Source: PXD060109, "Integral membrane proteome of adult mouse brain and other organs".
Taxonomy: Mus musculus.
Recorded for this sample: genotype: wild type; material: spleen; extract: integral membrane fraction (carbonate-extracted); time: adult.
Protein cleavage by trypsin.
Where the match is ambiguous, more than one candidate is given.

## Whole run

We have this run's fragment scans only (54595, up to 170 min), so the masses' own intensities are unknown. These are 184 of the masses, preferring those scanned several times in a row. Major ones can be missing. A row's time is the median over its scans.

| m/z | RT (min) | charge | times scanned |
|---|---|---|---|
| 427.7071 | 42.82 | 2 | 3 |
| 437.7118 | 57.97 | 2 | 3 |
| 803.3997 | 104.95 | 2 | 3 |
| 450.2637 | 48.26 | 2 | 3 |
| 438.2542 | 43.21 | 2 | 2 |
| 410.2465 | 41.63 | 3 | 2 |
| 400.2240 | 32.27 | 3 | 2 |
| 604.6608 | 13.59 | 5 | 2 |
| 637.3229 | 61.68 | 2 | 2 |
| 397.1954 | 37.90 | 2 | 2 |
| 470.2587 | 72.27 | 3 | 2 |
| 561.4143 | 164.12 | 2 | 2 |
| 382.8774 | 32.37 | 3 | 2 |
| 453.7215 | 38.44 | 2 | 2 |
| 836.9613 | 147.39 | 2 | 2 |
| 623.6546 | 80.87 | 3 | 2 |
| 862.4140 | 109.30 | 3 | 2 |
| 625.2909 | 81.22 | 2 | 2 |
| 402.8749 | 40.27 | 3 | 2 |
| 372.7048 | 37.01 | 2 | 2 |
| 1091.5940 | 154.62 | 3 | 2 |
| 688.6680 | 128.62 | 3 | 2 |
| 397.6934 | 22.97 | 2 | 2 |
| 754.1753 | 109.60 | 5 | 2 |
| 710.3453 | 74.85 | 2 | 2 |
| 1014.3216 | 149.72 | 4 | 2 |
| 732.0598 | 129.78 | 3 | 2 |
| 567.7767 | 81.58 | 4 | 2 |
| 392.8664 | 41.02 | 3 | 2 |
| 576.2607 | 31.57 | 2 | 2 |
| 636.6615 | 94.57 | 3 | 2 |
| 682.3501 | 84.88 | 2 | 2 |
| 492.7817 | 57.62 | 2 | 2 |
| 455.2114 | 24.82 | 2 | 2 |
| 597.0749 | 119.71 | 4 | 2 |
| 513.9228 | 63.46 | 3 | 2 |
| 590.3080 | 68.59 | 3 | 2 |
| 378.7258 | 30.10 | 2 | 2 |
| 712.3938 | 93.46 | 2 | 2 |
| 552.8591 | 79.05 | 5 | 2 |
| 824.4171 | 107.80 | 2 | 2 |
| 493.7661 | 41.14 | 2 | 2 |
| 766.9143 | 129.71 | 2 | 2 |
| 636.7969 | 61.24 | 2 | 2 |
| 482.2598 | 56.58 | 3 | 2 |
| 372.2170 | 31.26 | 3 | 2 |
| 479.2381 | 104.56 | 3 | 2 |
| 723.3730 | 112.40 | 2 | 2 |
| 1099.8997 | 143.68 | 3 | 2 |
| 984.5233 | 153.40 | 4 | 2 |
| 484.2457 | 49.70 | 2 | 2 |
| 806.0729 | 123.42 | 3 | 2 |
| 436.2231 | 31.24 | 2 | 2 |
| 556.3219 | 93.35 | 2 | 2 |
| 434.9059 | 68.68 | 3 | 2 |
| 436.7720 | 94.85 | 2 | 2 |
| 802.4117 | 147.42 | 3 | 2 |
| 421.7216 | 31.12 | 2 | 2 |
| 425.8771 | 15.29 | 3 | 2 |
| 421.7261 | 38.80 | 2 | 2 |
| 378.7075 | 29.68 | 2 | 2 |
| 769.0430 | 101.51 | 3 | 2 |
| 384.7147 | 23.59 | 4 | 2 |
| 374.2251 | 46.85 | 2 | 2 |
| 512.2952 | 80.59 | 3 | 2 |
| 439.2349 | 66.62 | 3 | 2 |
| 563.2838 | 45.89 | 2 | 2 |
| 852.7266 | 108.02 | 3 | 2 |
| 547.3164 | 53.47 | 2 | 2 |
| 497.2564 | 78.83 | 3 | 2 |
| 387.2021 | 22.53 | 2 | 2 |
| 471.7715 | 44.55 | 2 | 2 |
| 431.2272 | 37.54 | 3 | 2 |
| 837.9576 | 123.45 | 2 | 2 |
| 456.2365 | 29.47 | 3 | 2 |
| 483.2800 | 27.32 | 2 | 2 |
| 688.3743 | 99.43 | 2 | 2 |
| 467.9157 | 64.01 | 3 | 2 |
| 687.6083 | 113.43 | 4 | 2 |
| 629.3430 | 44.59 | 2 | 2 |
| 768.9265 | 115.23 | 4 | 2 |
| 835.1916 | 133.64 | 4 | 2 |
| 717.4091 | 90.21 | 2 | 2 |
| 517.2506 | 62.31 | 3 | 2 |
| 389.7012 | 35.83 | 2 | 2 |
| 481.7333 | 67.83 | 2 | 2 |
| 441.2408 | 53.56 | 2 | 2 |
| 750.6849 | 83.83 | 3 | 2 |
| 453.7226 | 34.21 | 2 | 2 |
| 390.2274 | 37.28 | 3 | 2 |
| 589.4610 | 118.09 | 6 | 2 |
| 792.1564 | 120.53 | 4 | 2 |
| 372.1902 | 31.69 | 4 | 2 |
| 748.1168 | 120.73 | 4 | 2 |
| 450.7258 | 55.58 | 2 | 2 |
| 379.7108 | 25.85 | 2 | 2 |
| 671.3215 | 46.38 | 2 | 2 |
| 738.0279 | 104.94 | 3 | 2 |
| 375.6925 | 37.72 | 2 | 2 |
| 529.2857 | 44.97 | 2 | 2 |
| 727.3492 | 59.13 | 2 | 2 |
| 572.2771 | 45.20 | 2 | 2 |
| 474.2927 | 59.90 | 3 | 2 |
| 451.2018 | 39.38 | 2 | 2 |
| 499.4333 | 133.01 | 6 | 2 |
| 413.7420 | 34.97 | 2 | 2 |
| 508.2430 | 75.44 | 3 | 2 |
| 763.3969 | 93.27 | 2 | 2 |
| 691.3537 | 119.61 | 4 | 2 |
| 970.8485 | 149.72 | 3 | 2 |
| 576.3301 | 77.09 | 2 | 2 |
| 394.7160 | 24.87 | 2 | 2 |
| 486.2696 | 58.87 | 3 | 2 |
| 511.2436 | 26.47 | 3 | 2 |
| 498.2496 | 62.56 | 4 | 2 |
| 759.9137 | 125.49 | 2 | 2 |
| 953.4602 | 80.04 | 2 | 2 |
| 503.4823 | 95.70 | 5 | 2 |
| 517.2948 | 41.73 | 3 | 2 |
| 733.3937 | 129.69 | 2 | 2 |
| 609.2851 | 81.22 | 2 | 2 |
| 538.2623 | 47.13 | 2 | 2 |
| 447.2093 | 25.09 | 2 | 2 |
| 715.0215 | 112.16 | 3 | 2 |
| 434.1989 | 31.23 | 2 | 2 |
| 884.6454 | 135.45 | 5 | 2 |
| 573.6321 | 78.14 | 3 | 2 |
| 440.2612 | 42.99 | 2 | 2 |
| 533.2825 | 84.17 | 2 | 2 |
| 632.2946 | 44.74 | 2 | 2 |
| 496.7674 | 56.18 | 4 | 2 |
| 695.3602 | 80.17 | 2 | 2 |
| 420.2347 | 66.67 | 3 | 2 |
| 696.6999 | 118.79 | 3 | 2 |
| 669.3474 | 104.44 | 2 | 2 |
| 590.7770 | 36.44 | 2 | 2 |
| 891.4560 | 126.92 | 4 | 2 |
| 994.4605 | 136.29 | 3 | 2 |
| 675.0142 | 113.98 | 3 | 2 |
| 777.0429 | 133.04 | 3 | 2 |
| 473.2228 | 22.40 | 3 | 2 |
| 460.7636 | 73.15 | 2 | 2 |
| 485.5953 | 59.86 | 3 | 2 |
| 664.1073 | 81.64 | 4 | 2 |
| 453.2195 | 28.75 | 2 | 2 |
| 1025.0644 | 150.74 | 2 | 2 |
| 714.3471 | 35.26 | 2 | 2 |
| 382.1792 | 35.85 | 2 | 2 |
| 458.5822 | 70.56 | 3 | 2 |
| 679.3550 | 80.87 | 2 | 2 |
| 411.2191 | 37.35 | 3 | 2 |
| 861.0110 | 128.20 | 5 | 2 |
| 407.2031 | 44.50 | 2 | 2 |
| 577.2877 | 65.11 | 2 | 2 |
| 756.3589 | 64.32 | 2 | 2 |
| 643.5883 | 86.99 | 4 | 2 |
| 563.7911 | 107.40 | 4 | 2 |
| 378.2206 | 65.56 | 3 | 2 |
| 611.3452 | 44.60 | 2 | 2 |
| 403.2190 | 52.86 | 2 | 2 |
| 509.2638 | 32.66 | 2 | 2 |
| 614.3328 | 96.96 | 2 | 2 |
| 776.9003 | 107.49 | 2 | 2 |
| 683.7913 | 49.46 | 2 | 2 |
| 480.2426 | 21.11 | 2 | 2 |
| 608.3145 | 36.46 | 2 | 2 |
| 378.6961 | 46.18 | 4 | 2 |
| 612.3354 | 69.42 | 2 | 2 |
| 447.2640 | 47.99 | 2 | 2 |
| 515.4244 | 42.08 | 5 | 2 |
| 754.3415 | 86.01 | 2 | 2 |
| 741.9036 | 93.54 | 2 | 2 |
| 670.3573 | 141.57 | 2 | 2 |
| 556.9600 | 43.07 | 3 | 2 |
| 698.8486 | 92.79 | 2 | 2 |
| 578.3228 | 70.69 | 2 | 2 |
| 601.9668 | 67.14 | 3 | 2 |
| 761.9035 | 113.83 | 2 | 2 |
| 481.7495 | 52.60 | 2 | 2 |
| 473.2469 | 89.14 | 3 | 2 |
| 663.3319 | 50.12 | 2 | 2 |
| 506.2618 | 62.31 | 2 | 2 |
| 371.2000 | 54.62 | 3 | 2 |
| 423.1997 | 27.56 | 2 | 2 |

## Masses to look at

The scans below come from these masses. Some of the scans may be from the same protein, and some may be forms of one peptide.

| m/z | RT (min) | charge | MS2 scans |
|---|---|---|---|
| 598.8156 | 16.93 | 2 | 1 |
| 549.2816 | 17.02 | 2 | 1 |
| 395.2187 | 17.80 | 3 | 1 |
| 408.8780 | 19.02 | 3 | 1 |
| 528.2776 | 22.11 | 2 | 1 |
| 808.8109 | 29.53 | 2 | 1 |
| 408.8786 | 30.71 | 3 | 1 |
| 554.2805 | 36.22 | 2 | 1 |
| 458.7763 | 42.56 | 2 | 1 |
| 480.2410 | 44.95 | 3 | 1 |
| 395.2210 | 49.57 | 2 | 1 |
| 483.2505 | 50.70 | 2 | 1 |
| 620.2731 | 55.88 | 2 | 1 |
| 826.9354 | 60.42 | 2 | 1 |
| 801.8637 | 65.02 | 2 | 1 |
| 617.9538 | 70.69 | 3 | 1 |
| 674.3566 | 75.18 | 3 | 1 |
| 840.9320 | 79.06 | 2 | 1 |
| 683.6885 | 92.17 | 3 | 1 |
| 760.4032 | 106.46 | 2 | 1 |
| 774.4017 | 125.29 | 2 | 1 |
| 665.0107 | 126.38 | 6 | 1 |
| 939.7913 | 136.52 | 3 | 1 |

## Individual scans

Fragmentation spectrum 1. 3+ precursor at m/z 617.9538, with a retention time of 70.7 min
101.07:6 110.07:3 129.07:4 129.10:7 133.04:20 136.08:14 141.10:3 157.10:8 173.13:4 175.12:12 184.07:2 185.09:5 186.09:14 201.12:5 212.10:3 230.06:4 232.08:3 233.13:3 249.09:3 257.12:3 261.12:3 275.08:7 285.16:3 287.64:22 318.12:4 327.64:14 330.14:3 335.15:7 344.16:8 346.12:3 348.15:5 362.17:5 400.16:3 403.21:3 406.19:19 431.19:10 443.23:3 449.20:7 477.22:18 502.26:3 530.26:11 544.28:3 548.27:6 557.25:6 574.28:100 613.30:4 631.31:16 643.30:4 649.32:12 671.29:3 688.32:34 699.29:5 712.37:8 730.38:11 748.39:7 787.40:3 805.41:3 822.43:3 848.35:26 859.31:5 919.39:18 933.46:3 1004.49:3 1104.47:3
Ranking:
* SPYTVTVGQAC[Carbamidomethyl]NPAAC[Carbamidomethyl]R (99%)
Peaks accounted for: [(101.07, "Q immonium"), (133.04, "C(cam) immonium"), (136.08, "Y immonium"), (157.10, "a2"), (173.13, "int. TV-CO"), (175.12, "y1"), (185.09, "b2"), (186.09, "int. GQ"), (201.12, "int. TV"), (212.10, "int. NP"), (232.08, "int. AC[Carbamidomethyl]"), (233.13, "int. PY-CO"), (257.12, "int. GQA"), (261.12, "int. PY"), (275.08, "int. C[Carbamidomethyl]N"), (285.16, "int. VGQ"), (287.64, "y5++"), (318.12, "y2-NH3"), (330.14, "b3-H2O"), (335.15, "y2"), (344.16, "int. PYT-H2O"), (346.12, "int. AC[Carbamidomethyl]N"), (348.15, "b3"), (362.17, "int. PYT"), (400.16, "int. PAAC[Carbamidomethyl]"), (406.19, "y3"), (431.19, "b4-H2O"), (449.20, "b4"), (477.22, "y4"), (530.26, "b5-H2O"), (548.27, "b5"), (557.25, "y5-NH3"), (574.28, "y5"), (631.31, "b6-H2O"), (649.32, "b6"), (671.29, "y6-NH3"), (688.32, "y6"), (730.38, "b7-H2O"), (748.39, "b7"), (787.40, "b8-H2O"), (805.41, "b8"), (848.35, "y7"), (919.39, "y8"), (933.46, "b9"), (1004.49, "b10"), (1104.47, "y10")]

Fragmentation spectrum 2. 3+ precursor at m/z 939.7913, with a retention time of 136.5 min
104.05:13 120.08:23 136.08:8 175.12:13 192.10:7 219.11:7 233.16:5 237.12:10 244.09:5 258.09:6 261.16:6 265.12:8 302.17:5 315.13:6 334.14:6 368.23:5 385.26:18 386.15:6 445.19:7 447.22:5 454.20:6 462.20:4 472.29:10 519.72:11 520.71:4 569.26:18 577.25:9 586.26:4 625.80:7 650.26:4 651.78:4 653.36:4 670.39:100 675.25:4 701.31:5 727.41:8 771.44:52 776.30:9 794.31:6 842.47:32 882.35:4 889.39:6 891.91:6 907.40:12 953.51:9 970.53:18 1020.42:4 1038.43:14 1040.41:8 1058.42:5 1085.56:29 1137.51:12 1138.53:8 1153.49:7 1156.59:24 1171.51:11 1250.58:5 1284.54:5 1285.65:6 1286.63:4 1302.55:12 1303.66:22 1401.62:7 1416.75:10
Ranking:
* YTPC[Carbamidomethyl]GAGSYTIMVLFADQATPTSPIR (99%)
Peaks accounted for: [(104.05, "M immonium"), (120.08, "F immonium"), (136.08, "Y immonium"), (175.12, "y1"), (219.11, "int. FA"), (233.16, "int. LF-CO"), (237.12, "a2"), (244.09, "int. DQ"), (258.09, "int. PC[Carbamidomethyl]"), (261.16, "int. LF"), (265.12, "b2"), (315.13, "int. ADQ"), (334.14, "int. FAD"), (368.23, "y3-NH3"), (385.26, "y3"), (386.15, "int. PC[Carbamidomethyl]GA"), (447.22, "int. LFAD"), (462.20, "int. FADQ"), (472.29, "y4"), (650.26, "b6"), (653.36, "y6-NH3"), (670.39, "y6"), (771.44, "y7"), (776.30, "b8-H2O"), (794.31, "b8"), (842.47, "y8"), (970.53, "y9"), (1040.41, "b10-H2O"), (1058.42, "b10"), (1085.56, "y10"), (1153.49, "b11-H2O"), (1156.59, "y11"), (1171.51, "b11"), (1284.54, "b12-H2O"), (1285.65, "y12-H2O"), (1286.63, "y12-NH3"), (1302.55, "b12"), (1303.66, "y12"), (1401.62, "b13"), (1416.75, "y13")]

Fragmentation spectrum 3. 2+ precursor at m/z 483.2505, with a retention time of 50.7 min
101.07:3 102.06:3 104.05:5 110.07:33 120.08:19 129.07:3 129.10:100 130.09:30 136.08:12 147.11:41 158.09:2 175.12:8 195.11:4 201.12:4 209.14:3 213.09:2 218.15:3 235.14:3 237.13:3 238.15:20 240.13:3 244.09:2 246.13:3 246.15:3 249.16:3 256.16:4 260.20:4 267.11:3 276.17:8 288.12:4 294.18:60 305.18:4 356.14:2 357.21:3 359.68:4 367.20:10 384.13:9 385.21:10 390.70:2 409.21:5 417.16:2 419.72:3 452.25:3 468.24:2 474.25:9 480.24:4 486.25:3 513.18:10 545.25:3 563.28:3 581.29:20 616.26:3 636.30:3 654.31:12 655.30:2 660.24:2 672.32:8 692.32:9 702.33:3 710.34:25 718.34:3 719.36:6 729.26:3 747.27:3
Ranking:
* [Formyl]-VKETADFK (90%)
Peaks accounted for: [(102.06, "E immonium"), (120.08, "F immonium"), (129.10, "y1-H2O"), (130.09, "y1-NH3"), (147.11, "y1"), (238.15, "b2-H2O"), (256.16, "b2"), (276.17, "y2-H2O"), (288.12, "int. TAD"), (294.18, "y2"), (357.21, "a3"), (367.20, "b3-H2O"), (385.21, "b3"), (409.21, "y3"), (417.16, "int. ETAD"), (419.72, "y7++"), (468.24, "b4-H2O"), (474.25, "precursor-H2O++"), (480.24, "y4"), (486.25, "b4"), (563.28, "y5-H2O"), (581.29, "y5"), (654.31, "b6-H2O"), (672.32, "b6"), (692.32, "y6-H2O"), (710.34, "y6")]

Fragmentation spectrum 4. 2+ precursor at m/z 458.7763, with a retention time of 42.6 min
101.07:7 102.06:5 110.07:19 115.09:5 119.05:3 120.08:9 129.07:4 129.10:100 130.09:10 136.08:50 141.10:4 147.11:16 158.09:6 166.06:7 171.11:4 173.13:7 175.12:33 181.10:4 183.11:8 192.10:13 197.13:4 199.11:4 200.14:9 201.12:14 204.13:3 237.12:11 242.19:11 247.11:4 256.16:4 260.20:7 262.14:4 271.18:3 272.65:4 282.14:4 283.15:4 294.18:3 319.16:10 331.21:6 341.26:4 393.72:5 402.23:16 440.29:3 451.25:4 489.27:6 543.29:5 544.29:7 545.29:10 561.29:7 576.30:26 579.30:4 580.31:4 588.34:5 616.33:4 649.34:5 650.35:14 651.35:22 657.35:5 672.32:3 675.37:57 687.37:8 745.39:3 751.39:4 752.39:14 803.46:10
Ranking:
* IKVSGLGDK (99%)
Peaks accounted for: [(129.10, "y1-H2O"), (130.09, "y1-NH3"), (147.11, "y1"), (242.19, "b2"), (262.14, "y2"), (319.16, "y3"), (341.26, "b3"), (393.72, "y8-NH3++"), (402.23, "y8++"), (489.27, "y5"), (576.30, "y6"), (657.35, "y7-H2O"), (675.37, "y7"), (803.46, "y8")]

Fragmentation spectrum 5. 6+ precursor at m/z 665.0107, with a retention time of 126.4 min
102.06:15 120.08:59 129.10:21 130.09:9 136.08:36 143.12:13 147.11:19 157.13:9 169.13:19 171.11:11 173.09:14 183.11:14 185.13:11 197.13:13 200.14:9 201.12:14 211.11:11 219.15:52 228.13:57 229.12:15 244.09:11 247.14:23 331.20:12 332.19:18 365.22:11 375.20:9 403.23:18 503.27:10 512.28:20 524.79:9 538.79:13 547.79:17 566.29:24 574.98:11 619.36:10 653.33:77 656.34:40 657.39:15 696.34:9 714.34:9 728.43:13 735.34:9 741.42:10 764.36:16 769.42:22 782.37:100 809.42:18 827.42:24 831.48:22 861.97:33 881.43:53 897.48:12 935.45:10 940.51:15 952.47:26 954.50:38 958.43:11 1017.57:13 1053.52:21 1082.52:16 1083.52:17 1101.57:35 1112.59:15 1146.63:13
Ranking:
* FVPREEGPYEVEVTYDGVPVPGSPFPLEAVAPTKPSK (90%)
Peaks accounted for: [(102.06, "E immonium"), (120.08, "F immonium"), (129.10, "y1-H2O"), (130.09, "y1-NH3"), (136.08, "Y immonium"), (147.11, "y1"), (219.15, "a2"), (247.14, "b2"), (331.20, "y3"), (574.98, "y17+++"), (619.36, "y12++"), (657.39, "y6"), (728.43, "y7"), (741.42, "y14++"), (861.97, "y17++"), (1082.52, "b19++")]

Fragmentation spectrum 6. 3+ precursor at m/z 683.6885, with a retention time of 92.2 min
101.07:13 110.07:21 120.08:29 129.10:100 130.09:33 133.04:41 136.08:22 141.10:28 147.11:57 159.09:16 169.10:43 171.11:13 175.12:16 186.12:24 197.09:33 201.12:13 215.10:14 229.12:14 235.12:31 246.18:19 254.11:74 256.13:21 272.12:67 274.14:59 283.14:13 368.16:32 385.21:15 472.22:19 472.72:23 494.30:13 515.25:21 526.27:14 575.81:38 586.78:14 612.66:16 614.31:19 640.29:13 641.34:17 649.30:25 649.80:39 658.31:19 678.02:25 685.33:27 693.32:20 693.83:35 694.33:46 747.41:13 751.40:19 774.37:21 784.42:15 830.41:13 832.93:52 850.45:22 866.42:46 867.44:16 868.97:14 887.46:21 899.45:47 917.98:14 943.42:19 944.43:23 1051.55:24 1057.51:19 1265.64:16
Ranking:
* [Formyl]-VSGLGDKVDVGKDQEFTVK (80%)
* VS[Formyl]GLGDKVDVGKDQEFTVK (10%)
The doubt is over which residue is modified.
Peaks accounted for under the best match: [(101.07, "Q immonium"), (120.08, "F immonium"), (129.10, "y1-H2O"), (130.09, "y1-NH3"), (147.11, "y1"), (197.09, "b2-H2O"), (215.10, "b2"), (246.18, "y2"), (254.11, "b3-H2O"), (272.12, "b3"), (385.21, "b4"), (494.30, "y4"), (526.27, "y9++"), (575.81, "y10++"), (751.40, "y6"), (784.42, "b8"), (832.93, "y15++"), (866.42, "y7"), (899.45, "b9"), (917.98, "y17++"), (1051.55, "y9"), (1265.64, "y11")]

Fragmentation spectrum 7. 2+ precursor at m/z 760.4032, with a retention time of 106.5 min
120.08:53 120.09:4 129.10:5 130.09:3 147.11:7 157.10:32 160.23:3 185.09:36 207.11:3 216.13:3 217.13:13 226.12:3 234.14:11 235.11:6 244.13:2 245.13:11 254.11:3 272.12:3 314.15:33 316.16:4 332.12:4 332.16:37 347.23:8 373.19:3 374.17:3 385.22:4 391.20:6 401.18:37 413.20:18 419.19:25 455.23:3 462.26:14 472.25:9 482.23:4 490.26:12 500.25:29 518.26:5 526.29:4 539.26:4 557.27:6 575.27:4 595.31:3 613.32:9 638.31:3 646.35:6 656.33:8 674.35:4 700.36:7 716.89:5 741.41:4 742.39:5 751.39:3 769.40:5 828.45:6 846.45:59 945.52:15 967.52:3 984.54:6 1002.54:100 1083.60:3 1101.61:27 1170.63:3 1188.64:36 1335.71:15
Ranking:
* SPFSVGVSPSLDLSK (99%)
Peaks accounted for: [(120.08, "F immonium"), (129.10, "y1-H2O"), (130.09, "y1-NH3"), (147.11, "y1"), (157.10, "a2"), (185.09, "b2"), (207.11, "int. FS-CO"), (216.13, "y2-H2O"), (217.13, "int. PF-CO"), (226.12, "int. SVG-H2O"), (234.14, "y2"), (235.11, "int. FS"), (244.13, "int. SVG"), (245.13, "int. PF"), (254.11, "int. SPS-H2O"), (272.12, "int. SPS"), (314.15, "b3-H2O"), (332.16, "b3"), (347.23, "y3"), (391.20, "a4"), (401.18, "b4-H2O"), (413.20, "int. PSLD"), (419.19, "b4"), (462.26, "y4"), (490.26, "a5"), (500.25, "b5-H2O"), (518.26, "b5"), (526.29, "int. PSLDL"), (557.27, "b6-H2O"), (613.32, "int. PSLDLS"), (646.35, "a7"), (656.33, "b7-H2O"), (674.35, "b7"), (716.89, "y14++"), (741.41, "y7-H2O"), (742.39, "y7-NH3"), (751.39, "precursor-H2O++"), (828.45, "y8-H2O"), (846.45, "y8"), (945.52, "y9"), (984.54, "y10-H2O"), (1002.54, "y10"), (1083.60, "y11-H2O"), (1101.61, "y11"), (1170.63, "y12-H2O"), (1188.64, "y12"), (1335.71, "y13")]

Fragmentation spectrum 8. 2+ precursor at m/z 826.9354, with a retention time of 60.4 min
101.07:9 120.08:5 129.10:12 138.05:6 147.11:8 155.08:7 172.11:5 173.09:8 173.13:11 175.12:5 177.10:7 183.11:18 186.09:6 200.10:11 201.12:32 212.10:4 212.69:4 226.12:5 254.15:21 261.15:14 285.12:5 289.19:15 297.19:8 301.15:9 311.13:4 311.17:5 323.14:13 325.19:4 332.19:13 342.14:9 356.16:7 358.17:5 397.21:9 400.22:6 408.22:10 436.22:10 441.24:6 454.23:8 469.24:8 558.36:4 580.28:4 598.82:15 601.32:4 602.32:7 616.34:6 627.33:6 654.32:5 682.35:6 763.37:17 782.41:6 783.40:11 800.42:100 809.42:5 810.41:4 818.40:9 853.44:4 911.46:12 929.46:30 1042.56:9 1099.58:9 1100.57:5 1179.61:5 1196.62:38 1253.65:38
Ranking:
* VTAQGPGLEPSGNIANK (99%)
Peaks accounted for: [(101.07, "Q immonium"), (129.10, "y1-H2O"), (147.11, "y1"), (155.08, "int. GP"), (172.11, "int. AQ-CO"), (173.09, "int. TA"), (173.13, "a2"), (183.11, "b2-H2O"), (186.09, "int. QG"), (200.10, "int. AQ"), (201.12, "b2"), (212.10, "int. GPG"), (254.15, "b3-H2O"), (261.15, "y2"), (301.15, "int. TAQ"), (325.19, "int. GPGL"), (332.19, "y3"), (356.16, "int. PSGN"), (358.17, "int. TAQG"), (397.21, "int. PGLE"), (400.22, "b4"), (469.24, "int. PSGNI"), (598.82, "y12++"), (616.34, "y6"), (627.33, "y13++"), (682.35, "y14-H2O++"), (782.41, "y8-H2O"), (783.40, "y8-NH3"), (800.42, "y8"), (853.44, "b9"), (911.46, "y9-H2O"), (929.46, "y9"), (1042.56, "y10"), (1099.58, "y11"), (1179.61, "y12-NH3"), (1196.62, "y12"), (1253.65, "y13")]

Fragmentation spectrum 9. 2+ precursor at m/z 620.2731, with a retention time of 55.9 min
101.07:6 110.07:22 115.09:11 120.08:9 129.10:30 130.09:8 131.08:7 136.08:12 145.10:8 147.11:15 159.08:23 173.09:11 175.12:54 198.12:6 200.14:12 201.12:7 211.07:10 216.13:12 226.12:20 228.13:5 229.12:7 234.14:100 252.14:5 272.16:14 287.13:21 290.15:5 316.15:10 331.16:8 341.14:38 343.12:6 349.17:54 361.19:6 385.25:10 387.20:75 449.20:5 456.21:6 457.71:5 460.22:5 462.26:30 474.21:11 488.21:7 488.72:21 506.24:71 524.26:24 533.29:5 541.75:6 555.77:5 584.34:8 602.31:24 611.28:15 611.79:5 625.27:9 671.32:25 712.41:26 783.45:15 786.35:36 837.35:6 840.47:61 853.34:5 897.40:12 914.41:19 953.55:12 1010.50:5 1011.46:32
Ranking:
* [Formyl]-EAPQDFHPDR (85%)
Peaks accounted for: [(101.07, "Q immonium"), (110.07, "H immonium"), (120.08, "F immonium"), (175.12, "y1"), (211.07, "b2-H2O"), (290.15, "y2"), (341.14, "int. PQD"), (387.20, "y3"), (449.20, "y7-NH3++"), (457.71, "y7++"), (488.21, "int. PQDF"), (506.24, "y8++"), (524.26, "y4"), (541.75, "y9++"), (625.27, "int. PQDFH"), (671.32, "y5"), (786.35, "y6"), (853.34, "b7"), (914.41, "y7"), (1011.46, "y8")]

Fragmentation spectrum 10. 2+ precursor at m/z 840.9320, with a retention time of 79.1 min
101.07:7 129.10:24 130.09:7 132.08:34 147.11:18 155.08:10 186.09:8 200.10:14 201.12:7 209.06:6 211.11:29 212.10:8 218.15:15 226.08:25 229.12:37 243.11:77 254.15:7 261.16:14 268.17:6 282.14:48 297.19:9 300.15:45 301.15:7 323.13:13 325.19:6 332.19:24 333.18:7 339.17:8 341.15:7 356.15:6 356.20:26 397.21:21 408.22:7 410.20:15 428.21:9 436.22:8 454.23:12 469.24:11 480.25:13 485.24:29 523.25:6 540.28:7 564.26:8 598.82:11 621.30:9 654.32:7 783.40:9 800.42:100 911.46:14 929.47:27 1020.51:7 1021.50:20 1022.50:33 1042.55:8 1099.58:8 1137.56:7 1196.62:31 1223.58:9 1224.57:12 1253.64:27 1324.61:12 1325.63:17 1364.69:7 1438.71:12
Against scan 8, the neutral mass is about 27.99 Da heavier. Shared peaks include scan 8's y3, y8, y9, y10, y11, y12, y12++ and y13. Shifted by that mass: that scan's b2 to 229.12, b4 to 428.21.
Ranking:
* [Formyl]-VTAQGPGLEPSGNIANK (70%)
* VT[Formyl]AQGPGLEPSGNIANK (15%)
The doubt is over which residue is modified.
Peaks accounted for under the best match: [(101.07, "Q immonium"), (129.10, "y1-H2O"), (130.09, "y1-NH3"), (147.11, "y1"), (155.08, "int. GP"), (186.09, "int. QG"), (200.10, "int. AQ"), (201.12, "a2"), (211.11, "b2-H2O"), (212.10, "int. GPG"), (229.12, "b2"), (261.16, "y2"), (268.17, "int. PGL"), (282.14, "b3-H2O"), (300.15, "b3"), (325.19, "int. GPGL"), (332.19, "y3"), (356.15, "int. PSGN"), (397.21, "int. PGLE"), (410.20, "b4-H2O"), (428.21, "b4"), (469.24, "int. PSGNI"), (485.24, "b5"), (540.28, "int. PSGNIA"), (598.82, "y12++"), (621.30, "b7-H2O"), (783.40, "y8-NH3"), (800.42, "y8"), (911.46, "y9-H2O"), (929.47, "y9"), (1042.55, "y10"), (1099.58, "y11"), (1196.62, "y12"), (1253.64, "y13")]

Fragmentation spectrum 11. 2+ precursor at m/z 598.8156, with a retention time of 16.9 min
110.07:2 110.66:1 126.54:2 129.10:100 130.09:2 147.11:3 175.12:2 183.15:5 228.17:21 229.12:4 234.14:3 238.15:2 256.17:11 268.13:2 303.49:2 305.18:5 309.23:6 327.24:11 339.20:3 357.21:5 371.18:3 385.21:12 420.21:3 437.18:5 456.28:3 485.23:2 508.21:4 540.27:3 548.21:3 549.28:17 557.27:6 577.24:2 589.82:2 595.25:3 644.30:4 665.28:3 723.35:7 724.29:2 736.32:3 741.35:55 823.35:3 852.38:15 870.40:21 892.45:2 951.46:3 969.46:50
Ranking:
* VKVEPSHDASK (99%)
Peaks accounted for: [(110.07, "H immonium"), (129.10, "y1-H2O"), (130.09, "y1-NH3"), (147.11, "y1"), (228.17, "b2"), (229.12, "int. VE"), (234.14, "y2"), (305.18, "y3"), (309.23, "b3-H2O"), (327.24, "b3"), (339.20, "int. KVE-H2O"), (357.21, "int. KVE"), (371.18, "y7++"), (420.21, "y4"), (437.18, "int. PSHD"), (456.28, "b4"), (485.23, "y9++"), (508.21, "int. PSHDA"), (540.27, "y10-H2O++"), (549.28, "y10++"), (557.27, "y5"), (595.25, "int. PSHDAS"), (644.30, "y6"), (723.35, "y7-H2O"), (741.35, "y7"), (852.38, "y8-H2O"), (870.40, "y8"), (892.45, "b8"), (951.46, "y9-H2O"), (969.46, "y9")]

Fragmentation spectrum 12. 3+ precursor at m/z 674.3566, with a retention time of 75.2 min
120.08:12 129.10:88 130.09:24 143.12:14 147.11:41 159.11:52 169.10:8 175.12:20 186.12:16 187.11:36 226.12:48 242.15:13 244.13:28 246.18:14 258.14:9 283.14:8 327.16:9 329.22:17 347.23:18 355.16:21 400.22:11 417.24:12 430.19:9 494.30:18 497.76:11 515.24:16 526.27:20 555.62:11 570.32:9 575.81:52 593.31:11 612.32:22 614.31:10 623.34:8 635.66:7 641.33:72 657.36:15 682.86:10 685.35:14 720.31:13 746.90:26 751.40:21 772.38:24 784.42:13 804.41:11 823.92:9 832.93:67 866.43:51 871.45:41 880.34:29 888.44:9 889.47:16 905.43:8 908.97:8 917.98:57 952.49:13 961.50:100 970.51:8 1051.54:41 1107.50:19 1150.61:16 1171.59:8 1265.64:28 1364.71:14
Ranking:
* VSGLGDKVDVGKDQEFTVK (99%)
Peaks accounted for: [(120.08, "F immonium"), (129.10, "y1-H2O"), (130.09, "y1-NH3"), (147.11, "y1"), (159.11, "a2"), (169.10, "b2-H2O"), (186.12, "int. GK"), (187.11, "b2"), (226.12, "b3-H2O"), (244.13, "b3"), (246.18, "y2"), (258.14, "int. SGL"), (329.22, "y3-H2O"), (347.23, "y3"), (400.22, "int. GDKV"), (494.30, "y4"), (497.76, "y8++"), (526.27, "y9++"), (575.81, "y10++"), (593.31, "y16+++"), (612.32, "y17+++"), (623.34, "y5"), (641.33, "y18+++"), (657.36, "b7"), (682.86, "y12++"), (746.90, "y13++"), (751.40, "y6"), (804.41, "y14++"), (823.92, "y15-H2O++"), (832.93, "y15++"), (866.43, "y7"), (871.45, "b9"), (888.44, "b17++"), (889.47, "y16++"), (908.97, "y17-H2O++"), (917.98, "y17++"), (952.49, "y18-H2O++"), (961.50, "y18++"), (970.51, "b10"), (1051.54, "y9"), (1150.61, "y10"), (1265.64, "y11"), (1364.71, "y12")]

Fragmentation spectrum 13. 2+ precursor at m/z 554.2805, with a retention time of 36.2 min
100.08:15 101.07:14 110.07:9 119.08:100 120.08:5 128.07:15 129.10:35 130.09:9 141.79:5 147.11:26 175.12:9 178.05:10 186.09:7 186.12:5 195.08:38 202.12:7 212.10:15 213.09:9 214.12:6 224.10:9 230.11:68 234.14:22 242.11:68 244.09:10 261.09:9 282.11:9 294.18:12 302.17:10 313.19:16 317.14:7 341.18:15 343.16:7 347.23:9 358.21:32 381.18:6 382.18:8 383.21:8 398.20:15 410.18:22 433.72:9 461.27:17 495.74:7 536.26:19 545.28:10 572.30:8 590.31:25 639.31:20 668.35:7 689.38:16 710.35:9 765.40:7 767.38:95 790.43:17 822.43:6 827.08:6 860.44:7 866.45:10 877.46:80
Ranking:
* [Formyl]-VNVGAGSHPNK (90%)
Peaks accounted for: [(100.08, "a1"), (110.07, "H immonium"), (128.07, "b1"), (129.10, "y1-H2O"), (130.09, "y1-NH3"), (147.11, "y1"), (186.09, "int. GAG"), (214.12, "a2"), (224.10, "b2-H2O"), (242.11, "b2"), (313.19, "a3"), (341.18, "b3"), (358.21, "y3"), (381.18, "b4-NH3"), (398.20, "b4"), (433.72, "y9++"), (545.28, "precursor-H2O++"), (710.35, "y7"), (767.38, "y8"), (866.45, "y9")]

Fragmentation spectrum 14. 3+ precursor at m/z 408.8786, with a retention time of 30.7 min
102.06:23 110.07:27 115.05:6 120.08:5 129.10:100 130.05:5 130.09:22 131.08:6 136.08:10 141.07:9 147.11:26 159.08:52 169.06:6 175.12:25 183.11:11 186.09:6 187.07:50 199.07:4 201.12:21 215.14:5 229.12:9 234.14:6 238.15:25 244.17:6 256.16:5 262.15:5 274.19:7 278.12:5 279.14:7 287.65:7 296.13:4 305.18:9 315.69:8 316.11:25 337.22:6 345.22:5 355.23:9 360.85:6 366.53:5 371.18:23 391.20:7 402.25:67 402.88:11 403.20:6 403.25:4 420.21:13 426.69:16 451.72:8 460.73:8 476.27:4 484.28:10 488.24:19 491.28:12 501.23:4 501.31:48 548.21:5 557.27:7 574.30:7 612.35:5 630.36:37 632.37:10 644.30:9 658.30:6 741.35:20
Relative to scan 11, this peptide measures about 28.00 Da heavier. The peaks in common include that scan's y1, y2, y3, y4, y5, y6, y7 and y7++. Shifted by that mass: scan 11's b2 to 256.16, b3 to 355.23, b4 to 484.28.
Ranking:
* [Formyl]-VKVEPSHDASK (85%)
Peaks accounted for: [(102.06, "E immonium"), (110.07, "H immonium"), (129.10, "y1-H2O"), (130.09, "y1-NH3"), (147.11, "y1"), (234.14, "y2"), (238.15, "b2-H2O"), (256.16, "b2"), (279.14, "y5++"), (305.18, "y3"), (337.22, "b3-H2O"), (355.23, "b3"), (366.53, "y10+++"), (371.18, "y7++"), (402.88, "precursor-H2O+++"), (403.20, "precursor-NH3+++"), (420.21, "y4"), (426.69, "y8-H2O++"), (451.72, "b8-H2O++"), (460.73, "b8++"), (484.28, "b4"), (557.27, "y5"), (644.30, "y6"), (741.35, "y7")]

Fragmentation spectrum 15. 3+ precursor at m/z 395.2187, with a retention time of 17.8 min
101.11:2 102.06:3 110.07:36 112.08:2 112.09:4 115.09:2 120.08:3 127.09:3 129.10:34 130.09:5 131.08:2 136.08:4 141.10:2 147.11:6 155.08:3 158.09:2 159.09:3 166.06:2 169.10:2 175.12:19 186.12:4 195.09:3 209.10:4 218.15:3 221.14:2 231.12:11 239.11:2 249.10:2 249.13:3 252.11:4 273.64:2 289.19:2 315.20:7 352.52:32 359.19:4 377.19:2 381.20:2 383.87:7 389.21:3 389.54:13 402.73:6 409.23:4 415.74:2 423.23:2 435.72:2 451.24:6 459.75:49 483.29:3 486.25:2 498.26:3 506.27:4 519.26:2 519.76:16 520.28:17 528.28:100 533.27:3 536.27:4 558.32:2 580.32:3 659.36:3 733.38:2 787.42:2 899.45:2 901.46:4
Ranking:
* KHNQRPTFR (99%)
Peaks accounted for: [(101.11, "a1"), (110.07, "H immonium"), (112.09, "R-NH3 immonium"), (120.08, "F immonium"), (158.09, "y1-NH3"), (175.12, "y1"), (249.13, "b2-NH3"), (252.11, "int. HN"), (352.52, "y8+++"), (389.21, "precursor-H2O+++"), (389.54, "precursor-NH3+++"), (402.73, "y6++"), (423.23, "y3"), (451.24, "y7-NH3++"), (459.75, "y7++"), (519.76, "y8-NH3++"), (520.28, "y4"), (528.28, "y8++"), (536.27, "int. HNQR"), (659.36, "y5-NH3"), (787.42, "y6-NH3"), (901.46, "y7-NH3")]

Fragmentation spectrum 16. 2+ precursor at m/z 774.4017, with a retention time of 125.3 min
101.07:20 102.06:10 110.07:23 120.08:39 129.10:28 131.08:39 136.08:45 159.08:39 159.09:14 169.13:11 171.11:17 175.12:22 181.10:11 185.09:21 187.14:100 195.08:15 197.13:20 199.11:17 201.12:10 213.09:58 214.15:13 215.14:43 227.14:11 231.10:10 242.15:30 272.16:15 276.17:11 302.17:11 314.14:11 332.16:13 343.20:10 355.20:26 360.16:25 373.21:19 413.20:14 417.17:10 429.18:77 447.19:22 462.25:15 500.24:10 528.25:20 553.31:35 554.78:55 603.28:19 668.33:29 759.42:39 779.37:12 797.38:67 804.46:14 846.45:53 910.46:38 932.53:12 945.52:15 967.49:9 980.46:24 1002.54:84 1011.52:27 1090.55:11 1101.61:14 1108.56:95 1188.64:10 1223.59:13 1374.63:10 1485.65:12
Against scan 7, this peptide measures about 28.00 Da heavier. Shared peaks include that scan's y4, y8, y9, y10, y11 and y12. Moved by the same mass: that scan's b2 to 213.09, b3 to 360.16, b4 to 447.19.
Ranking:
* [Formyl]-SPFSVGVSPSLDLSK (75%)
* S[Formyl]PFSVGVSPSLDLSK (15%)
The doubt is over which residue is modified.
Peaks accounted for under the best match: [(120.08, "F immonium"), (129.10, "y1-H2O"), (185.09, "a2"), (195.08, "b2-H2O"), (213.09, "b2"), (332.16, "a3"), (343.20, "int. SVGV"), (360.16, "b3"), (413.20, "int. PSLD"), (429.18, "b4-H2O"), (447.19, "b4"), (462.25, "y4"), (528.25, "b5-H2O"), (603.28, "b6"), (759.42, "y7"), (846.45, "y8"), (945.52, "y9"), (1002.54, "y10"), (1101.61, "y11"), (1188.64, "y12")]

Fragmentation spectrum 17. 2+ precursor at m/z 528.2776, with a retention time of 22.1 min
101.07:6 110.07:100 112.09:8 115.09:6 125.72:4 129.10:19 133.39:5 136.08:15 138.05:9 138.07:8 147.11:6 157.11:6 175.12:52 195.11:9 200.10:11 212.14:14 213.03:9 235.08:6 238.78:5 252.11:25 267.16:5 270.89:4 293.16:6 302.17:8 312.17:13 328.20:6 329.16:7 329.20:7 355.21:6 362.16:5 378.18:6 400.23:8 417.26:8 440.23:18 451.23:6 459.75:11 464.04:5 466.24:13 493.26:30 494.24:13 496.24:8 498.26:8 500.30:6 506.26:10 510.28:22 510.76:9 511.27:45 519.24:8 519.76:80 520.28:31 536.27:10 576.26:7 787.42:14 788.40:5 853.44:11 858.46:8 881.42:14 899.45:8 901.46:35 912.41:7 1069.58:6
Compared with scan 15, this peptide measures about 128.09 Da lighter. Recurring here: that scan's y1, y4 and y7++.
Ranking:
* HNQRPTFR (60%)
Peaks accounted for: [(101.07, "Q immonium"), (110.07, "H immonium"), (112.09, "R-NH3 immonium"), (157.11, "y1-H2O"), (175.12, "y1"), (235.08, "b2-NH3"), (252.11, "b2"), (355.21, "int. RPT"), (362.16, "b3-H2O"), (451.23, "y7-NH3++"), (459.75, "y7++"), (519.24, "b4-NH3"), (519.76, "precursor-NH3++"), (520.28, "y4"), (536.27, "b4"), (787.42, "y6-NH3"), (853.44, "a7"), (881.42, "b7"), (901.46, "y7-NH3")]

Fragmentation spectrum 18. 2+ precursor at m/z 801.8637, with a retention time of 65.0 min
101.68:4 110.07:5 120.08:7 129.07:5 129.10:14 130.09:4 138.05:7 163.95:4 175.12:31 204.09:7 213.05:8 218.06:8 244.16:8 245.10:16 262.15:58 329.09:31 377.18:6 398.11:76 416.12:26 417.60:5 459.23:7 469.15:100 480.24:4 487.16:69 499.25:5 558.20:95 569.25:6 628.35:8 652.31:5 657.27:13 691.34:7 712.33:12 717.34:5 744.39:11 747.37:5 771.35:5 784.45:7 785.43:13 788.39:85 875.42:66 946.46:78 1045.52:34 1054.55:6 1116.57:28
Ranking:
* C[Carbamidomethyl]GQ[Ammonia-loss]SAAVASPGGSIDSR (75%)
Peaks accounted for: [(175.12, "y1"), (218.06, "b2"), (262.15, "y2"), (329.09, "b3"), (377.18, "y3"), (398.11, "b4-H2O"), (416.12, "b4"), (469.15, "b5-H2O"), (487.16, "b5"), (558.20, "b6"), (657.27, "b7"), (691.34, "y7"), (771.35, "y8-NH3"), (788.39, "y8"), (875.42, "y9"), (946.46, "y10"), (1045.52, "y11"), (1116.57, "y12")]

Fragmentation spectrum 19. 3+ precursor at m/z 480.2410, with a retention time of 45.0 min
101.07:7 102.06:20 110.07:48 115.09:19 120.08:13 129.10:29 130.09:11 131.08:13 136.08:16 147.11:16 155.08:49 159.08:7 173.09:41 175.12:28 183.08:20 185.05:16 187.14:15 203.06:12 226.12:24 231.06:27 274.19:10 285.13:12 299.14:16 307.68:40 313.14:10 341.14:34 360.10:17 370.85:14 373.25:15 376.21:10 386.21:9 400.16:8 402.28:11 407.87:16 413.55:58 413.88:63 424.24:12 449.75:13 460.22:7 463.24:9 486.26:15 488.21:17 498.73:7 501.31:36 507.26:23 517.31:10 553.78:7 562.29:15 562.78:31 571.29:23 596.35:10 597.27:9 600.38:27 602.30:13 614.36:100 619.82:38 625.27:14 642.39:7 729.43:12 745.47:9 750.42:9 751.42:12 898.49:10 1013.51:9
Ranking:
* EAPQDFHPDRVK (99%)
Peaks accounted for: [(101.07, "Q immonium"), (102.06, "a1"), (110.07, "H immonium"), (120.08, "F immonium"), (129.10, "y1-H2O"), (130.09, "y1-NH3"), (147.11, "y1"), (173.09, "a2"), (183.08, "b2-H2O"), (226.12, "int. PQ"), (285.13, "int. FH"), (307.68, "y5++"), (341.14, "int. PQD"), (376.21, "y6++"), (400.16, "int. DFH"), (402.28, "y3"), (413.55, "y10+++"), (413.88, "y10+++ M+1"), (449.75, "y7++"), (488.21, "int. PQDF"), (507.26, "y8++"), (517.31, "y4"), (562.29, "y9-H2O++"), (562.78, "y9-NH3++"), (571.29, "y9++"), (596.35, "y5-H2O"), (597.27, "b10++"), (614.36, "y5"), (619.82, "y10++"), (625.27, "int. PQDFH"), (751.42, "y6"), (898.49, "y7"), (1013.51, "y8")]
Likely interfering peptide: DDEVQVVR/2 at m/z 480.24, with y1 175.12, b2 231.06, y2 274.19, b3 360.10, y3 373.25, y4 501.31, y5 600.38, y6 729.43

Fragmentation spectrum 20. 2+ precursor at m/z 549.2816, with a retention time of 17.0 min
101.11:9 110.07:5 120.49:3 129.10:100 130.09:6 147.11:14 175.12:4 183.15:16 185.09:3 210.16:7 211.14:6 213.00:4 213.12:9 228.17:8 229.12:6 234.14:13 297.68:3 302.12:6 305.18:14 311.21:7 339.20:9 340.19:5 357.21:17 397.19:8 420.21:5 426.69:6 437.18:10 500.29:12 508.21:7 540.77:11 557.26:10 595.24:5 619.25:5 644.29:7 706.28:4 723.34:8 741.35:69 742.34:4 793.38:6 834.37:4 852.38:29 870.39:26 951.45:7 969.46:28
Relative to scan 11, the neutral mass is about 99.07 Da lighter. The peaks in common include that scan's y2, y3, y4, y5, y6, y7, y8 and y9. Moved by the same mass: scan 11's b3 to 228.17 (b2 here), b4 to 357.21 (b3 here), b8 to 793.38 (b7 here).
Ranking:
* KVEPSHDASK (99%)
Peaks accounted for: [(101.11, "a1"), (110.07, "H immonium"), (129.10, "y1-H2O"), (130.09, "y1-NH3"), (147.11, "y1"), (185.09, "int. PS"), (210.16, "b2-H2O"), (211.14, "b2-NH3"), (228.17, "b2"), (229.12, "int. VE"), (234.14, "y2"), (305.18, "y3"), (339.20, "b3-H2O"), (340.19, "b3-NH3"), (357.21, "b3"), (397.19, "b7++"), (420.21, "y4"), (426.69, "y8-H2O++"), (437.18, "int. PSHD"), (508.21, "int. PSHDA"), (540.77, "precursor-NH3++"), (557.26, "y5"), (595.24, "int. PSHDAS"), (644.29, "y6"), (723.34, "y7-H2O"), (741.35, "y7"), (793.38, "b7"), (852.38, "y8-H2O"), (870.39, "y8"), (951.45, "b9"), (969.46, "y9")]

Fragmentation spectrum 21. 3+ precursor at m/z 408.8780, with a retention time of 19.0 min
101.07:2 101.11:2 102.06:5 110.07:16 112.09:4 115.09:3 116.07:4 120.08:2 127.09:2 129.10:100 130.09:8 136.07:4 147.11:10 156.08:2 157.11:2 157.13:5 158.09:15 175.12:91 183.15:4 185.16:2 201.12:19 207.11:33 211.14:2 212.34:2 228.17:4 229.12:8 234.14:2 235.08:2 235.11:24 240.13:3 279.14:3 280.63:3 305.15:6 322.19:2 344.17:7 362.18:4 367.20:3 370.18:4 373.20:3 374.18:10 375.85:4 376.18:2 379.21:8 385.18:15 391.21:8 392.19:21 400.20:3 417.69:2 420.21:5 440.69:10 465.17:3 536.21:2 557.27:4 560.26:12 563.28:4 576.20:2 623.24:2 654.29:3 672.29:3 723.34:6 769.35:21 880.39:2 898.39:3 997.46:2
The same precursor as scan 14, but 12 min earlier. A modification may sit on another residue here, which would move the fragments between the two sites. Recurring here: that scan's y1, y2, y4, y5 and y5++.
Ranking:
* VKVEPS[Formyl]HDASK (90%)
Peaks accounted for: [(101.11, "K immonium"), (102.06, "E immonium"), (110.07, "H immonium"), (129.10, "y1-H2O"), (130.09, "y1-NH3"), (147.11, "y1"), (211.14, "b2-NH3"), (228.17, "b2"), (234.14, "y2"), (279.14, "y5++"), (375.85, "y10+++"), (385.18, "y7++"), (420.21, "y4"), (440.69, "y8-H2O++"), (465.17, "int. PS[Formyl]HD"), (536.21, "int. PS[Formyl]HDA"), (557.27, "y5"), (563.28, "y10++"), (654.29, "y6-H2O"), (672.29, "y6"), (769.35, "y7"), (898.39, "y8"), (997.46, "y9")]

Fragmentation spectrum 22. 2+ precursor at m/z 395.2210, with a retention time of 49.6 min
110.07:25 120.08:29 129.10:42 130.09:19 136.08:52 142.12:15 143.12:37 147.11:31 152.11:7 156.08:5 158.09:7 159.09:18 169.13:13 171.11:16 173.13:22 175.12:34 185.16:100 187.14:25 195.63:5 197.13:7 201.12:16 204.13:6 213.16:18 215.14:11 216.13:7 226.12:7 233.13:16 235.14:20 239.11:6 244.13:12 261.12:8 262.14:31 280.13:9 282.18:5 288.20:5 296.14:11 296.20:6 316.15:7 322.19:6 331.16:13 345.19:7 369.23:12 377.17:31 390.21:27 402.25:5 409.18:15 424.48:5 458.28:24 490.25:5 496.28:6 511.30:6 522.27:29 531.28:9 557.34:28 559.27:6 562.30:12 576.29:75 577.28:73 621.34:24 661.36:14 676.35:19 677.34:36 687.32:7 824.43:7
Ranking:
* LVSIDS[Formyl]K (90%)
Peaks accounted for: [(129.10, "y1-H2O"), (130.09, "y1-NH3"), (147.11, "y1"), (185.16, "a2"), (213.16, "b2"), (244.13, "y2-H2O"), (262.14, "y2"), (282.18, "b3-H2O"), (316.15, "int. SID"), (377.17, "y3"), (490.25, "y4"), (559.27, "y5-H2O"), (577.28, "y5"), (676.35, "y6")]

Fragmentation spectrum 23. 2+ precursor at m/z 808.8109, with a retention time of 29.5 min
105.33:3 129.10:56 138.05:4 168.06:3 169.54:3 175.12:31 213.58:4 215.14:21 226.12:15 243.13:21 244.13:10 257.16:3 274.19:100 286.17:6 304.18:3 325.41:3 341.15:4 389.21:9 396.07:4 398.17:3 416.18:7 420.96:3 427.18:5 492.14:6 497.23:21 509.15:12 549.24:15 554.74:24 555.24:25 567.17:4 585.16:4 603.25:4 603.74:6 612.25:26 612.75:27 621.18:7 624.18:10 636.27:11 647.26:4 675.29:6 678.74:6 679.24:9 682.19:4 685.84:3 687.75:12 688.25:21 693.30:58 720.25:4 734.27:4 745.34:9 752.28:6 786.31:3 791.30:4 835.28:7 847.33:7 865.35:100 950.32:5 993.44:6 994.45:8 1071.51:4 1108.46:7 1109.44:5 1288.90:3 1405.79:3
Ranking:
* IEC[Trioxidation]DDKGDGSC[Carbamidomethyl]DVR (90%)
Peaks accounted for: [(175.12, "y1"), (215.14, "a2"), (243.13, "b2"), (244.13, "int. DK"), (257.16, "y2-NH3"), (274.19, "y2"), (389.21, "y3"), (396.07, "int. EC[Trioxidation]D"), (416.18, "int. DDKG"), (497.23, "y9++"), (509.15, "b4"), (549.24, "y4"), (554.74, "y10++"), (555.24, "y10++ M+1"), (603.25, "y11-H2O++"), (603.74, "y11-NH3++"), (612.25, "y11++"), (612.75, "y11++ M+1"), (624.18, "b5"), (636.27, "y5"), (675.29, "y6-H2O"), (678.74, "y12-H2O++"), (679.24, "y12-NH3++"), (687.75, "y12++"), (693.30, "y6"), (734.27, "b6-H2O"), (752.28, "b6"), (847.33, "y8-H2O"), (865.35, "y8"), (993.44, "y9"), (1108.46, "y10")]

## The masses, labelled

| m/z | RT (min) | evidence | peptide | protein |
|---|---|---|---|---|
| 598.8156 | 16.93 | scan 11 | VKVEPSHDASK | Flna |
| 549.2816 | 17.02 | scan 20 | KVEPSHDASK | Flna |
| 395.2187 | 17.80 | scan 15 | KHNQRPTFR | Flna |
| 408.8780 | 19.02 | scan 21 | VKVEPS[Formyl]HDASK | Flna |
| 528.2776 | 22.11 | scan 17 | HNQRPTFR (uncertain) | Flna, if the peptide is right |
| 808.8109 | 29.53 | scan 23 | IEC[Trioxidation]DDKGDGSC[Carbamidomethyl]DVR | Flna (or a close relative) |
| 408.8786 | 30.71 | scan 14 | [Formyl]-VKVEPSHDASK | Flna |
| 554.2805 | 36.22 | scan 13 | [Formyl]-VNVGAGSHPNK | Flna |
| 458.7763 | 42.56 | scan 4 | IKVSGLGDK | Flna |
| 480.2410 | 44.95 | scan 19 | EAPQDFHPDRVK | Flna |
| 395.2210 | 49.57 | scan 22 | LVSIDS[Formyl]K | Flna (or a close relative) |
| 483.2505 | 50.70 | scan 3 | [Formyl]-VKETADFK | Flna |
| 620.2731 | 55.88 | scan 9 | [Formyl]-EAPQDFHPDR | Flna |
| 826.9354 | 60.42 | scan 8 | VTAQGPGLEPSGNIANK | Flna |
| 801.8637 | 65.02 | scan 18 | C[Carbamidomethyl]GQ[Ammonia-loss]SAAVASPGGSIDSR (uncertain) | Flna, if the peptide is right |
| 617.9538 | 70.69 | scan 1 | SPYTVTVGQAC[Carbamidomethyl]NPAAC[Carbamidomethyl]R | Flna |
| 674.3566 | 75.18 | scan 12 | VSGLGDKVDVGKDQEFTVK | Flna |
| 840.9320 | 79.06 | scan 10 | [Formyl]-VTAQGPGLEPSGNIANK (site uncertain) | Flna |
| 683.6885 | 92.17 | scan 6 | [Formyl]-VSGLGDKVDVGKDQEFTVK (site uncertain) | Flna |
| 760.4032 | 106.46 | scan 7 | SPFSVGVSPSLDLSK | Flna |
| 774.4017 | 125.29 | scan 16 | [Formyl]-SPFSVGVSPSLDLSK (site uncertain) | Flna |
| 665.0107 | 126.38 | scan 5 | FVPREEGPYEVEVTYDGVPVPGSPFPLEAVAPTKPSK | Flna |
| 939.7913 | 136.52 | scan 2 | YTPC[Carbamidomethyl]GAGSYTIMVLFADQATPTSPIR | Flna |

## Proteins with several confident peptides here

- Scans 1, 2, 3, 4, 5, 6, 7, 8, 9, 10, 11, 12, 13, 14, 15, 16, 19, 20, 21, 22 and 23: 16 peptides of Filamin-A (Flna, Q8BTM8). These scans cover residues 92-100, 121-127, 384-400, 468-484, 497-504, 621-634, 665-676, 761-771, 838-874, 959-994 and 1033-1069 of its 2647 residues. 2 of the peptides could also come from a close relative. Scans 17 and 18 may belong here too.